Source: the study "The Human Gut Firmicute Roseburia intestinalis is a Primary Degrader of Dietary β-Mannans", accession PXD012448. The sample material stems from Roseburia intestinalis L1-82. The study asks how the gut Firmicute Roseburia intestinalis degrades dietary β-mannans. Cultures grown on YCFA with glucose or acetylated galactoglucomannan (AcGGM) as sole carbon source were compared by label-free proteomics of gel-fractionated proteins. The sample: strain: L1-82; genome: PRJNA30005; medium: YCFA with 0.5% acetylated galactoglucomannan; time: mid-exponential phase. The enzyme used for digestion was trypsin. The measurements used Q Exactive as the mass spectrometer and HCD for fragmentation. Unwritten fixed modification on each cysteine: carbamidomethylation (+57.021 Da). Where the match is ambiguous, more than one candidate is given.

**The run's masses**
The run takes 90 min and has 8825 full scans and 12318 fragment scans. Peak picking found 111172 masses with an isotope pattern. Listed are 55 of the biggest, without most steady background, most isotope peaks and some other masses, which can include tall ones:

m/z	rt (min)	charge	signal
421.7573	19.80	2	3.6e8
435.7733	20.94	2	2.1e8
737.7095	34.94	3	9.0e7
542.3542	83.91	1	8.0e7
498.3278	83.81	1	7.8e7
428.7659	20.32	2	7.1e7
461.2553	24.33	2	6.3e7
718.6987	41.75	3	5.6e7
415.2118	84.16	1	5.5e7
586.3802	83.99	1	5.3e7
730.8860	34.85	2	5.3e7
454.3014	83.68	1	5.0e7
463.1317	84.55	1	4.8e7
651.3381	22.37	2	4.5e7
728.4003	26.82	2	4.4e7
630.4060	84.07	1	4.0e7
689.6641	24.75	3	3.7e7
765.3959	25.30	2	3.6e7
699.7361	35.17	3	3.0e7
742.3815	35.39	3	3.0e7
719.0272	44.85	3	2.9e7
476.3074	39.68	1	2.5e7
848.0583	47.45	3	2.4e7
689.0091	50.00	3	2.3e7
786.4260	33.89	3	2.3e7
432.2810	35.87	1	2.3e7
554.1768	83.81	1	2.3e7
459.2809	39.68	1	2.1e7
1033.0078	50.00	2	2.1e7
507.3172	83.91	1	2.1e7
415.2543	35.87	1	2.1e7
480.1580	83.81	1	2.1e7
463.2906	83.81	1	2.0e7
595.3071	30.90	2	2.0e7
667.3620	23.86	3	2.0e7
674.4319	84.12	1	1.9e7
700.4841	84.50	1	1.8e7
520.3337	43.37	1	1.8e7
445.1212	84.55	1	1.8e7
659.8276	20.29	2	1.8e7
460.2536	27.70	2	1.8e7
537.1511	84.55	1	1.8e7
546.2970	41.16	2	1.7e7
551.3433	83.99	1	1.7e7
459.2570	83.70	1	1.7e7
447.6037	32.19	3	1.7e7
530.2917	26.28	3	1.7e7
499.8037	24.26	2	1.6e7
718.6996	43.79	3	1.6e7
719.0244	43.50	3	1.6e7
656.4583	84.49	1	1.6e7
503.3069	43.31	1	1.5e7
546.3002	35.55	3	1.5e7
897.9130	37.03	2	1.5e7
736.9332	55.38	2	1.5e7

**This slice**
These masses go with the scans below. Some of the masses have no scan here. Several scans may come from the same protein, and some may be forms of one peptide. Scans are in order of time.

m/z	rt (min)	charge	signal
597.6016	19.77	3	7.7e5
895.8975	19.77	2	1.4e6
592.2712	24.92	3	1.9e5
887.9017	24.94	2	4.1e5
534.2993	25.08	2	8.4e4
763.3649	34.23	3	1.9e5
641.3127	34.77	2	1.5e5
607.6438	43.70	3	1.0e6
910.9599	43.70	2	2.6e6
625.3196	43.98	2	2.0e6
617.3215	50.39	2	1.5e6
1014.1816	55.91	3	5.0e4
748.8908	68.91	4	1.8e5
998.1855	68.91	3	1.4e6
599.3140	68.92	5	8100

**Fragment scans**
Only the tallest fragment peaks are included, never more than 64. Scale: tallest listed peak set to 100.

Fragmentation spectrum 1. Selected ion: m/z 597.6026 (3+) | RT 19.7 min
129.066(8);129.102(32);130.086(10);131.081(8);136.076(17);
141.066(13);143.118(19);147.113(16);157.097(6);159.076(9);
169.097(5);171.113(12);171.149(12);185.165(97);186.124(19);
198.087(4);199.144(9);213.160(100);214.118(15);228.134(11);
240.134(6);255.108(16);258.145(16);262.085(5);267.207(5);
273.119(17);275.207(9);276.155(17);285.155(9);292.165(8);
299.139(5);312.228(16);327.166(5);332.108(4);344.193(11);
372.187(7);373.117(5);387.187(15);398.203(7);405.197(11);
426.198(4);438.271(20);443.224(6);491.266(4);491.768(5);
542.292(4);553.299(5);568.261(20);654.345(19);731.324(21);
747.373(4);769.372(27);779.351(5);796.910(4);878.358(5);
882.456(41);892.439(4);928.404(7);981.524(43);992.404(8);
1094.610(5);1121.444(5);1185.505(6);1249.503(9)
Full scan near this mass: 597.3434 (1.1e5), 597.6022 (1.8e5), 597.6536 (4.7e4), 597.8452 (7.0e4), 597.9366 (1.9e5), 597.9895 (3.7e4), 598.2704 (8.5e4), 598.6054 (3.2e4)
Best candidate: GTNVAVGAENM[Oxidation]YYEEK
Certainty: secure
From: Triosephosphate isomerase (tpiA, C7GDN1)
Annotation: 129.102 y1-H2O | 130.086 y1-NH3 | 131.081 a2 | 136.076 immonium Y | 141.066 b2-H2O | 147.113 y1 | 159.076 b2 | 228.134 int. AVG | 255.108 b3-H2O | 258.145 y2-H2O | 273.119 b3 | 276.155 y2 | 285.155 int. NVA | 344.193 a4 | 372.187 b4 | 387.187 y3-H2O | 405.197 y3 | 426.198 b5-NH3 | 443.224 b5 | 542.292 b6 | 568.261 y4 | 731.324 y5 | 878.358 y6 | 928.404 y7-CH4SO | 992.404 y7 | 1121.444 y8 | 1185.505 y10-CH4SO | 1249.503 y10
Likely co-fragmented peptide: VLVLDTDYKK, 2+, precursor 597.34. Ions: 213.160 b2 | 275.207 y2 | 312.228 b3 | 438.271 y3 | 553.299 y4 | 654.345 y5 | 769.372 y6 | 882.456 y7 | 981.524 y8 | 1094.610 y9

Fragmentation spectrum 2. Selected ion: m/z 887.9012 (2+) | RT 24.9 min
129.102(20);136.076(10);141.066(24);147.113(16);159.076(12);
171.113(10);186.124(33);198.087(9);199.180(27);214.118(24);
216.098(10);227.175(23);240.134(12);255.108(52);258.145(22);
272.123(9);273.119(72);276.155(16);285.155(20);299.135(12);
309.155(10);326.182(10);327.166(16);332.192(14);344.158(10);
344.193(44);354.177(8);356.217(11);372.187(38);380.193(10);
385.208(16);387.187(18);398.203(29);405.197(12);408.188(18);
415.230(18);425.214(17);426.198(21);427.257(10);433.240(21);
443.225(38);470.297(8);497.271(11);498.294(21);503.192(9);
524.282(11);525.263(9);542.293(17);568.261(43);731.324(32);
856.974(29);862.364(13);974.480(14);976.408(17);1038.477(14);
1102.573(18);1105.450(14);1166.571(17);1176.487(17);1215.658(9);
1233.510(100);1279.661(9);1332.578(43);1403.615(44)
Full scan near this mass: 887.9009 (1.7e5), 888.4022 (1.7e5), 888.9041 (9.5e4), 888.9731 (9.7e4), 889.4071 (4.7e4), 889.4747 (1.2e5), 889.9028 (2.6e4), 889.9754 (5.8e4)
Relative to scan 1, this peptide measures about 16.00 Da lighter. Shared peaks include scan 1's b4, b5, b6, y1, y2, y3, y4 and y5. Shifted by that mass: scan 1's y6 to 862.364, y7 to 976.408, y8 to 1105.450, y10 to 1233.510.
Best candidate: GTNVAVGAENMYYEEK
Certainty: secure
From: Triosephosphate isomerase (tpiA, C7GDN1)
Annotation: 129.102 y1-H2O | 136.076 immonium Y | 141.066 b2-H2O | 147.113 y1 | 159.076 b2 | 171.113 int. VA | 186.124 int. NV-CO | 198.087 int. TN-H2O | 214.118 int. NV | 216.098 int. TN | 255.108 b3-H2O | 258.145 y2-H2O | 273.119 b3 | 276.155 y2 | 285.155 int. NVA | 344.193 a4 | 354.177 b4-H2O | 372.187 b4 | 387.187 y3-H2O | 405.197 y3 | 415.230 a5 | 425.214 b5-H2O | 426.198 b5-NH3 | 443.225 b5 | 524.282 b6-H2O | 525.263 b6-NH3 | 542.293 b6 | 568.261 y4 | 731.324 y5 | 862.364 y6 | 976.408 y7 | 1105.450 y8 | 1176.487 y9 | 1233.510 y10 | 1332.578 y11 | 1403.615 y12

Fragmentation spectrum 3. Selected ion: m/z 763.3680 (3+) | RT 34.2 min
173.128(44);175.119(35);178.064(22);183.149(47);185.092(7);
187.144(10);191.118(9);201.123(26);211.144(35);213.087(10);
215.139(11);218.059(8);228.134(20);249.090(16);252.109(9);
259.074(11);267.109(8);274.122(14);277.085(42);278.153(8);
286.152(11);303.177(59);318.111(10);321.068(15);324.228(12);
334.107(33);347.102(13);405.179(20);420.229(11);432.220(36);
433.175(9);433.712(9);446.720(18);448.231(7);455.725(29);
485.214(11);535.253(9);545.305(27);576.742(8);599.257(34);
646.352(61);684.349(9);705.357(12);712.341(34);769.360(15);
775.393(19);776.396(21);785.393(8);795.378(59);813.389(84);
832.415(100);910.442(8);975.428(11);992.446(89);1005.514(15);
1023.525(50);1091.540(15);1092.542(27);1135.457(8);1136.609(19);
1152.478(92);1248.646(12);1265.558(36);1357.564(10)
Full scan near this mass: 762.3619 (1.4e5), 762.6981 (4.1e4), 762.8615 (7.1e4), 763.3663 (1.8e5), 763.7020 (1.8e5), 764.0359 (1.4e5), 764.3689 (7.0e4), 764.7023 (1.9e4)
Best candidate: AFEHNLTPILCCGETLEQR
Certainty: secure
From: Triosephosphate isomerase (tpiA, C7GDN1)
Annotation: 175.119 y1 | 183.149 int. PI-CO | 187.144 int. LT-CO | 191.118 a2 | 211.144 int. PI | 215.139 int. LT | 218.059 int. CG | 228.134 int. NL | 252.109 int. HN | 267.109 int. EH | 274.122 int. LC | 286.152 y2-NH3 | 303.177 y2 | 321.068 int. CC | 324.228 int. PIL | 347.102 int. CGE | 432.220 y3 | 446.720 b8-H2O++ | 455.725 b8++ | 485.214 b4 | 545.305 y4 | 576.742 y9++ | 599.257 b5 | 646.352 y5 | 684.349 a6 | 712.341 b6 | 775.393 y6 | 785.393 a7 | 795.378 b7-H2O | 813.389 b7 | 832.415 y7 | 910.442 b8 | 975.428 y8-NH3 | 992.446 y8 | 1005.514 b9-H2O | 1023.525 b9 | 1135.457 y9-NH3 | 1136.609 b10 | 1152.478 y9 | 1265.558 y10
Likely co-fragmented peptide: M[Oxidation]EGVSDIAGIDAAMK, 2+, precursor 762.36. Ions: 277.085 b2 | 278.153 y2 | 334.107 b3 | 420.229 y4 | 433.175 b4 | 535.253 y5 | 705.357 y7 | 776.396 y8 | 1091.540 y11

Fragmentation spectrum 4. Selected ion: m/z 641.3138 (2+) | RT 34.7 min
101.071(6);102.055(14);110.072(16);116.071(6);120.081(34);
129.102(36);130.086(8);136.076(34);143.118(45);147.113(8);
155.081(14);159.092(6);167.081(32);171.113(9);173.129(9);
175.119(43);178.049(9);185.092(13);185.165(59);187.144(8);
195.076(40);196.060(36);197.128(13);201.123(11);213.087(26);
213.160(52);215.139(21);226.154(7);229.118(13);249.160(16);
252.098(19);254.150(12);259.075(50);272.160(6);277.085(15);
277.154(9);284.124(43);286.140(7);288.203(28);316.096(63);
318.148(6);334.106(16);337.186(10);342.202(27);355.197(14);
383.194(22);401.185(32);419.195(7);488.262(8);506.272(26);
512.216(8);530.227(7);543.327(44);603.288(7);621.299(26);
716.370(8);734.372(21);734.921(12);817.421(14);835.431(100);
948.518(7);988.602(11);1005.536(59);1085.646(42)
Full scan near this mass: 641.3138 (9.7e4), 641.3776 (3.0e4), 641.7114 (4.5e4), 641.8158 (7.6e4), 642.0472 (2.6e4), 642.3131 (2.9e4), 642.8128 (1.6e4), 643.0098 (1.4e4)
Best candidate: EM[Oxidation]GITLDW[Dioxidation]IR
Certainty: probable
From: Triosephosphate isomerase (tpiA, C7GDN1)
Annotation: 102.055 a1 | 159.092 immonium W | 175.119 y1 | 213.087 b2-CH4SO | 254.150 int. GIT-H2O | 259.075 b2-H2O | 272.160 int. GIT | 277.085 b2 | 288.203 y2 | 316.096 b3-H2O | 318.148 int. M[Oxidation]GI | 334.106 b3 | 383.194 b4-CH4SO | 419.195 int. M[Oxidation]GIT | 488.262 y3-H2O | 506.272 y3 | 530.227 b5-H2O | 603.288 y4-H2O | 621.299 y4 | 716.370 y5-H2O | 817.421 y6-H2O | 835.431 y6 | 948.518 y7 | 1005.536 y8

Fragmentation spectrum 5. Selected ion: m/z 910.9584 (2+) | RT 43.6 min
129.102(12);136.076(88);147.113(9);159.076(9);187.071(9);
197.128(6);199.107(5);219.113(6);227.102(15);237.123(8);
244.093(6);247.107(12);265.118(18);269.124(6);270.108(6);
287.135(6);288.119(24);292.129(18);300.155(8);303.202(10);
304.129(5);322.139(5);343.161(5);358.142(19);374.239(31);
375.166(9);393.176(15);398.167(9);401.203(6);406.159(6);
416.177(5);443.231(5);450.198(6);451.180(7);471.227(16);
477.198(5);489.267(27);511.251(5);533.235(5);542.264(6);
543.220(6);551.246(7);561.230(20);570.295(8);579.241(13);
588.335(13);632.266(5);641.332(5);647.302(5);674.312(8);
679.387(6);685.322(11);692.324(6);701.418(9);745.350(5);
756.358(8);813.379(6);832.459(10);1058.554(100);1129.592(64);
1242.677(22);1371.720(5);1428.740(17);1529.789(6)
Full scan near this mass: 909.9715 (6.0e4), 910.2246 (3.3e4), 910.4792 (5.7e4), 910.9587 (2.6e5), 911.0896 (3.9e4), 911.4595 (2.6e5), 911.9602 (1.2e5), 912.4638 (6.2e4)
Best candidate: GAYTGEIAPEMLVDAGVK
Certainty: secure
From: Triosephosphate isomerase (tpiA, C7GDN1)
Annotation: 129.102 y1-H2O | 136.076 immonium Y | 147.113 y1 | 159.076 int. TG | 187.071 int. GE | 199.107 int. PE-CO | 227.102 int. PE | 237.123 int. YT-CO | 244.093 int. DAG | 247.107 int. YT-H2O | 265.118 int. YT | 270.108 int. TGE-H2O | 288.119 int. TGE | 292.129 b3 | 300.155 int. GEI | 303.202 y3 | 304.129 int. YTG-H2O | 322.139 int. YTG | 343.161 int. VDAG | 358.142 int. PEM | 374.239 y4 | 375.166 b4-H2O | 393.176 b4 | 401.203 int. TGEI | 450.198 b5 | 451.180 int. YTGE | 471.227 int. PEML | 489.267 y5 | 551.246 a6 | 561.230 b6-H2O | 570.295 int. PEMLV | 579.241 b6 | 588.335 y6 | 674.312 b7-H2O | 685.322 int. PEMLVD | 692.324 b7 | 701.418 y7 | 745.350 b8-H2O | 832.459 y8 | 1058.554 y10 | 1129.592 y11 | 1242.677 y12 | 1371.720 y13 | 1428.740 y14 | 1529.789 y15

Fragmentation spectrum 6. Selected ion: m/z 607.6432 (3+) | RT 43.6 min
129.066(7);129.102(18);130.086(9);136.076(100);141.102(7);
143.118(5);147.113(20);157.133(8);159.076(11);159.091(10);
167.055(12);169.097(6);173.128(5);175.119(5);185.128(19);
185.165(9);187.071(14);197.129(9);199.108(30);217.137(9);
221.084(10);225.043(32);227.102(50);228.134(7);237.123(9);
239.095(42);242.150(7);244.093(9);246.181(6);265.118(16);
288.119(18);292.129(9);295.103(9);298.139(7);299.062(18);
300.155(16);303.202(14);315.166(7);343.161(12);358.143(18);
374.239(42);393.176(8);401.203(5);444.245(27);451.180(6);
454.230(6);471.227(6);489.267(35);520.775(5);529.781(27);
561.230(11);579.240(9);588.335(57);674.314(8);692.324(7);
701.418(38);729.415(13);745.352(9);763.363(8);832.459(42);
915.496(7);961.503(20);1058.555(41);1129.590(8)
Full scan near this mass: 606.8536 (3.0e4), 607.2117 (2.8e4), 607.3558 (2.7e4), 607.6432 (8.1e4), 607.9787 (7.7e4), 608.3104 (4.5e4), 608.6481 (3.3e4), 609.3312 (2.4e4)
Same neutral mass as scan 5, in a different charge state and at about the same time. Shared peaks include scan 5's y3, y4, y5, y6, y7, y8, y10 and y11.
Best candidate: GAYTGEIAPEMLVDAGVK
Certainty: secure
From: Triosephosphate isomerase (tpiA, C7GDN1)
Annotation: 129.066 b2 | 129.102 y1-H2O | 130.086 y1-NH3 | 136.076 immonium Y | 141.102 int. AP-CO | 147.113 y1 | 157.133 int. IA-CO | 159.076 int. TG | 169.097 int. AP | 185.128 int. IA | 187.071 int. GE | 199.108 int. PE-CO | 227.102 int. PE | 228.134 int. AGV | 237.123 int. YT-CO | 244.093 int. DAG | 246.181 y2 | 265.118 int. YT | 288.119 int. TGE | 292.129 b3 | 298.139 int. APE | 300.155 int. GEI | 303.202 y3 | 343.161 int. VDAG | 358.143 int. PEM | 374.239 y4 | 393.176 b4 | 401.203 int. TGEI | 451.180 int. YTGE | 471.227 int. PEML | 489.267 y5 | 520.775 y10-H2O++ | 529.781 y10++ | 561.230 b6-H2O | 579.240 b6 | 588.335 y6 | 674.314 b7-H2O | 692.324 b7 | 701.418 y7 | 745.352 b8-H2O | 763.363 b8 | 832.459 y8 | 961.503 y9 | 1058.555 y10 | 1129.590 y11

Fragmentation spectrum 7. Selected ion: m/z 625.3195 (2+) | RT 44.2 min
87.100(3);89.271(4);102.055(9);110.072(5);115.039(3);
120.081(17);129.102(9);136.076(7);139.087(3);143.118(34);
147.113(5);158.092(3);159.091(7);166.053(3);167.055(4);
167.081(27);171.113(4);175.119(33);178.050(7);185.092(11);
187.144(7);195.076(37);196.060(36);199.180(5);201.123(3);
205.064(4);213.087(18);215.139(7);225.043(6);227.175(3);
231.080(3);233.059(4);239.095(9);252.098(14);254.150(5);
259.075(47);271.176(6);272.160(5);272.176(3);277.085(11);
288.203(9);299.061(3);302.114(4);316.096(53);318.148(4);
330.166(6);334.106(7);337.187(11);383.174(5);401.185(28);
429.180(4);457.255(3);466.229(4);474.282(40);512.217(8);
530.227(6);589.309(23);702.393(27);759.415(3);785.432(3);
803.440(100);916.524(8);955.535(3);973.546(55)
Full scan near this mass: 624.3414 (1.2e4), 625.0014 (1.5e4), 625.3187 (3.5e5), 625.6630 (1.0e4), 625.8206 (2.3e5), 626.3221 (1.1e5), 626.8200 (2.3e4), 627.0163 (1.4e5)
Compared with scan 4, this peptide measures about 31.99 Da lighter. Recurring here: scan 4's b2, b3, y1 and y2. Moved by the same mass: scan 4's y3 to 474.282, y4 to 589.309, y6 to 803.440, y7 to 916.524, y8 to 973.546.
Best candidate: EM[Oxidation]GITLDWIR
Certainty: secure
From: Triosephosphate isomerase (tpiA, C7GDN1)
Annotation: 102.055 a1 | 143.118 int. GI-CO | 158.092 y1-NH3 | 159.091 immonium W | 171.113 int. GI | 175.119 y1 | 187.144 int. IT-CO | 205.064 int. M[Oxidation]G | 213.087 b2-CH4SO | 215.139 int. IT | 254.150 int. GIT-H2O | 259.075 b2-H2O | 271.176 y2-NH3 | 272.160 int. GIT | 277.085 b2 | 288.203 y2 | 302.114 int. DW | 316.096 b3-H2O | 318.148 int. M[Oxidation]GI | 330.166 int. TLD | 334.106 b3 | 429.180 b4-H2O | 457.255 y3-NH3 | 474.282 y3 | 530.227 b5-H2O | 589.309 y4 | 702.393 y5 | 785.432 y6-H2O | 803.440 y6 | 916.524 y7 | 955.535 y8-H2O | 973.546 y8

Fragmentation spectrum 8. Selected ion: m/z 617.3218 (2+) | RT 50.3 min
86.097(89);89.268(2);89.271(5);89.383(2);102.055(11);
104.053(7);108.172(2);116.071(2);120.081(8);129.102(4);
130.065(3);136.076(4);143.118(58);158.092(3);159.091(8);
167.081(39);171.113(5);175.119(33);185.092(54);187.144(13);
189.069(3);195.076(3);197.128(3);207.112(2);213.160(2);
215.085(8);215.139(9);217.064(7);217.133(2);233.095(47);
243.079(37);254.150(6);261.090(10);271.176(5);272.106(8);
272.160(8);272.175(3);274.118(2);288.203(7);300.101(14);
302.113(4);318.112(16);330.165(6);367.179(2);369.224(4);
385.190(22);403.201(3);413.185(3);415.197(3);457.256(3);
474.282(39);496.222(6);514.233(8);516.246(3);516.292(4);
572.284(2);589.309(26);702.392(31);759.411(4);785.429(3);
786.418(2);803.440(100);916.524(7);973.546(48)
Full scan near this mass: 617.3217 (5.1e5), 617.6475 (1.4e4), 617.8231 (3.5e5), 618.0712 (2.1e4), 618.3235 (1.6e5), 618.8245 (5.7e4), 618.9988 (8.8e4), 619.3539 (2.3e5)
Relative to scan 7, the neutral mass is about 16.00 Da lighter. Recurring here: that scan's y1, y2, y3, y4, y5, y6, y7 and y8. Moved by the same mass: that scan's b2 to 261.090, b3 to 318.112.
Best candidate: EMGITLDWIR
Certainty: secure
From: Triosephosphate isomerase (tpiA, C7GDN1)
Annotation: 86.097 immonium L/I | 102.055 a1 | 104.053 immonium M | 143.118 int. GI-CO | 158.092 y1-NH3 | 159.091 immonium W | 171.113 int. GI | 175.119 y1 | 187.144 int. IT-CO | 189.069 int. MG | 197.128 int. IT-H2O | 215.139 int. IT | 233.095 a2 | 243.079 b2-H2O | 254.150 int. GIT-H2O | 261.090 b2 | 271.176 y2-NH3 | 272.160 int. GIT | 274.118 int. DW-CO | 288.203 y2 | 300.101 b3-H2O | 302.113 int. DW | 318.112 b3 | 330.165 int. TLD | 403.201 int. MGIT | 413.185 b4-H2O | 415.197 int. LDW | 457.256 y3-NH3 | 474.282 y3 | 514.233 b5-H2O | 516.246 int. TLDW | 572.284 y4-NH3 | 589.309 y4 | 702.392 y5 | 785.429 y6-H2O | 786.418 y6-NH3 | 803.440 y6 | 916.524 y7 | 973.546 y8

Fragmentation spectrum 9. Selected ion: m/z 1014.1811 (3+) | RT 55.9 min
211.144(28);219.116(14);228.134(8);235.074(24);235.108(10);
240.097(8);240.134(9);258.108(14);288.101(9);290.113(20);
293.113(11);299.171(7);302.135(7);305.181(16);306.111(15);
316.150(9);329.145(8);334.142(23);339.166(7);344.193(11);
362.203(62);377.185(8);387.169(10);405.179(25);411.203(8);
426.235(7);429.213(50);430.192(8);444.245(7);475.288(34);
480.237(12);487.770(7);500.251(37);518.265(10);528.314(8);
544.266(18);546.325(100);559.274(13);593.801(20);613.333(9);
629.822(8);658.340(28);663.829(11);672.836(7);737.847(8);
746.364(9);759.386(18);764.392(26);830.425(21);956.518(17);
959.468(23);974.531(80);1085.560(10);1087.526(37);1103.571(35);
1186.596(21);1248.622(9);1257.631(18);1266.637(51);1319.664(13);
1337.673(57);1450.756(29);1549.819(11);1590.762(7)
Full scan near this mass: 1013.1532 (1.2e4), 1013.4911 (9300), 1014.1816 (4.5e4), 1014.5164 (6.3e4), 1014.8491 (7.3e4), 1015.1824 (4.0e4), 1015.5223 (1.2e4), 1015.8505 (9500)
Best candidate: SDLKDVTAEQVASM[Oxidation]VIAYEPIW[Dioxidation]AIGTGK
Certainty: probable
From: Triosephosphate isomerase (tpiA, C7GDN1)
Annotation: 211.144 int. PI | 228.134 int. QV | 235.074 int. SM[Oxidation] | 235.108 int. AY | 240.097 int. EQ-H2O | 258.108 int. EQ | 288.101 int. ASM[Oxidation]-H2O | 290.113 int. W[Dioxidation]A | 293.113 int. YE | 299.171 int. QVA | 302.135 int. TAE | 305.181 y3 | 306.111 int. ASM[Oxidation] | 316.150 b3 | 329.145 int. AEQ | 334.142 int. SM[Oxidation]V | 344.193 y4-H2O | 362.203 y4 | 405.179 int. VASM[Oxidation] | 426.235 b4-H2O | 429.213 int. PIW[Dioxidation] | 430.192 int. TAEQ | 444.245 b4 | 475.288 y5 | 480.237 b9++ | 487.770 y9++ | 500.251 int. PIW[Dioxidation]A | 528.314 y6-H2O | 544.266 b10++ | 546.325 y6 | 559.274 b5 | 593.801 b11++ | 613.333 int. PIW[Dioxidation]AI | 658.340 b6 | 663.829 b13-H2O++ | 672.836 b13++ | 737.847 b14-NH3++ | 759.386 b7 | 764.392 y7 | 830.425 b8 | 956.518 y9-H2O | 959.468 b9 | 974.531 y9 | 1085.560 y10-H2O | 1087.526 b10 | 1103.571 y10 | 1186.596 b11 | 1248.622 y11-H2O | 1257.631 b12 | 1266.637 y11 | 1319.664 y12-H2O | 1337.673 y12 | 1450.756 y13 | 1549.819 y14 | 1590.762 b15

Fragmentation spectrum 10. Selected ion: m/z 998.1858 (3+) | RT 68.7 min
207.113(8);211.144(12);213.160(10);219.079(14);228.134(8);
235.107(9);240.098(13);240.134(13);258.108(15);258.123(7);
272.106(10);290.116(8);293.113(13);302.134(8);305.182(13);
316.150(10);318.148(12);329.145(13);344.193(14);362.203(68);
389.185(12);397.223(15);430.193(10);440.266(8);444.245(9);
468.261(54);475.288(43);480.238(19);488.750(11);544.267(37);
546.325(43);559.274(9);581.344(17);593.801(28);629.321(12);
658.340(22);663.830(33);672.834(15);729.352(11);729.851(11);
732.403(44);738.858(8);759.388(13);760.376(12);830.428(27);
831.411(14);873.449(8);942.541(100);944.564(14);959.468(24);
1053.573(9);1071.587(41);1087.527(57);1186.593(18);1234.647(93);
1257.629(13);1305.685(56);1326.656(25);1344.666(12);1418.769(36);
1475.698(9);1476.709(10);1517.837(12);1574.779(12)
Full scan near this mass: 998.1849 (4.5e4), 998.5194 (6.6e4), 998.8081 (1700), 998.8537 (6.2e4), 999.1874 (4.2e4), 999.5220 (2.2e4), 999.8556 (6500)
Relative to scan 9, this peptide measures about 47.99 Da lighter. Recurring here: that scan's b11, b11++, b12, b13++, y3, y4, y5 and y6.
Best candidate: SDLKDVTAEQVASMVIAYEPIWAIGTGK
Certainty: secure
From: Triosephosphate isomerase (tpiA, C7GDN1)
Annotation: 207.113 int. AY-CO | 211.144 int. PI | 213.160 int. VI | 219.079 int. SM | 228.134 int. QV | 235.107 int. AY | 240.098 int. EQ-H2O | 258.108 int. EQ | 258.123 int. WA | 272.106 int. ASM-H2O | 290.116 int. ASM | 293.113 int. YE | 302.134 int. TAE | 305.182 y3 | 316.150 b3 | 318.148 int. SMV | 329.145 int. AEQ | 344.193 y4-H2O | 362.203 y4 | 389.185 int. VASM | 397.223 int. PIW | 430.193 int. TAEQ | 444.245 b4 | 468.261 int. PIWA | 475.288 y5 | 480.238 b9++ | 544.267 b10++ | 546.325 y6 | 559.274 b5 | 581.344 int. PIWAI | 593.801 b11++ | 629.321 b12++ | 658.340 b6 | 663.830 b13-H2O++ | 672.834 b13++ | 729.352 b14-H2O++ | 729.851 b14-H2O++ isotope | 732.403 y7 | 759.388 b7 | 830.428 b8 | 942.541 y9 | 959.468 b9 | 1053.573 y10-H2O | 1071.587 y10 | 1087.527 b10 | 1186.593 b11 | 1234.647 y11 | 1257.629 b12 | 1305.685 y12 | 1326.656 b13-H2O | 1344.666 b13 | 1418.769 y13 | 1475.698 b14 | 1476.709 b14 isotope | 1517.837 y14 | 1574.779 b15

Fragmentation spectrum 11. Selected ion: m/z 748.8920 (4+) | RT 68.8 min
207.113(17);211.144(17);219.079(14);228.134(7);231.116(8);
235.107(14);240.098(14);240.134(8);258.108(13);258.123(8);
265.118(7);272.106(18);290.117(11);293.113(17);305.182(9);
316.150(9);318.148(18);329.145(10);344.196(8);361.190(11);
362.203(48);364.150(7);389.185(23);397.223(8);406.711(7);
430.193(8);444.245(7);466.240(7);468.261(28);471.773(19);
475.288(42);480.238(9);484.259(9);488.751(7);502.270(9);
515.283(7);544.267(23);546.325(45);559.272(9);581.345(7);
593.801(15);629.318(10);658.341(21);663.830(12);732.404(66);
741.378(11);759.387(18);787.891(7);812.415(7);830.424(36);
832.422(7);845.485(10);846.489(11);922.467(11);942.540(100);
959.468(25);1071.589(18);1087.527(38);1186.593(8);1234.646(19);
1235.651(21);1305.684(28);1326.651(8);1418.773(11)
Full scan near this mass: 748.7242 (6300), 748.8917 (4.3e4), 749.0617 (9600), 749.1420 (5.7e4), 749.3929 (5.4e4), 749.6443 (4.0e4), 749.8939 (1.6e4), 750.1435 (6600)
The same neutral mass as scan 10, in a different charge state and at about the same time. Recurring here: scan 10's y5, y6, y7, y9, y10, y11, y12 and y13.
Best candidate: SDLKDVTAEQVASMVIAYEPIWAIGTGK
Certainty: secure
From: Triosephosphate isomerase (tpiA, C7GDN1)
Annotation: 207.113 int. AY-CO | 211.144 int. PI | 219.079 int. SM | 228.134 int. QV | 231.116 int. MV | 235.107 int. AY | 240.098 int. EQ-H2O | 258.108 int. EQ | 258.123 int. WA | 265.118 int. YE-CO | 272.106 int. ASM-H2O | 290.117 int. ASM | 293.113 int. YE | 305.182 y3 | 316.150 b3 | 318.148 int. SMV | 329.145 int. AEQ | 344.196 y4-H2O | 362.203 y4 | 364.150 int. AYE | 389.185 int. VASM | 397.223 int. PIW | 406.711 b8-H2O++ | 430.193 int. TAEQ | 444.245 b4 | 468.261 int. PIWA | 471.773 y9++ | 475.288 y5 | 480.238 b9++ | 544.267 b10++ | 546.325 y6 | 559.272 b5 | 581.345 int. PIWAI | 593.801 b11++ | 629.318 b12++ | 658.341 b6 | 663.830 b13-H2O++ | 732.404 y7 | 741.378 b7-H2O | 759.387 b7 | 787.891 b15++ | 812.415 b8-H2O | 830.424 b8 | 845.485 y8 | 846.489 y8 isotope | 942.540 y9 | 959.468 b9 | 1071.589 y10 | 1087.527 b10 | 1186.593 b11 | 1234.646 y11 | 1235.651 y11 isotope | 1305.684 y12 | 1326.651 b13-H2O | 1418.773 y13

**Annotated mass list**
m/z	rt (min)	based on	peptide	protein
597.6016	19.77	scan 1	GTNVAVGAENM[Oxidation]YYEEK	tpiA
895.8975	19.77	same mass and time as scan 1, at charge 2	GTNVAVGAENM[Oxidation]YYEEK	tpiA
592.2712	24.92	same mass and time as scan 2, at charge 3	GTNVAVGAENMYYEEK	tpiA
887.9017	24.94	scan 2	GTNVAVGAENMYYEEK	tpiA
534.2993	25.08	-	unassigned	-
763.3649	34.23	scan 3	AFEHNLTPILCCGETLEQR	tpiA
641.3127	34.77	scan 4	EM[Oxidation]GITLDW[Dioxidation]IR	tpiA
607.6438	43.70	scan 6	GAYTGEIAPEMLVDAGVK	tpiA
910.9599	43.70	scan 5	GAYTGEIAPEMLVDAGVK	tpiA
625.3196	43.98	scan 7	EM[Oxidation]GITLDWIR	tpiA
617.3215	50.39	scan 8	EMGITLDWIR	tpiA
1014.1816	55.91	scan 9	SDLKDVTAEQVASM[Oxidation]VIAYEPIW[Dioxidation]AIGTGK	tpiA
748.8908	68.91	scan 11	SDLKDVTAEQVASMVIAYEPIWAIGTGK	tpiA
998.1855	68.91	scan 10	SDLKDVTAEQVASMVIAYEPIWAIGTGK	tpiA
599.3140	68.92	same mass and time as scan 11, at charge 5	SDLKDVTAEQVASMVIAYEPIWAIGTGK	tpiA

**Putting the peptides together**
- Scans 1, 2, 3, 4, 5, 6, 7, 8, 9, 10 and 11: 5 peptides of Triosephosphate isomerase (tpiA, C7GDN1). These scans cover residues 56-89, 116-144 and 149-176 of its 249 residues.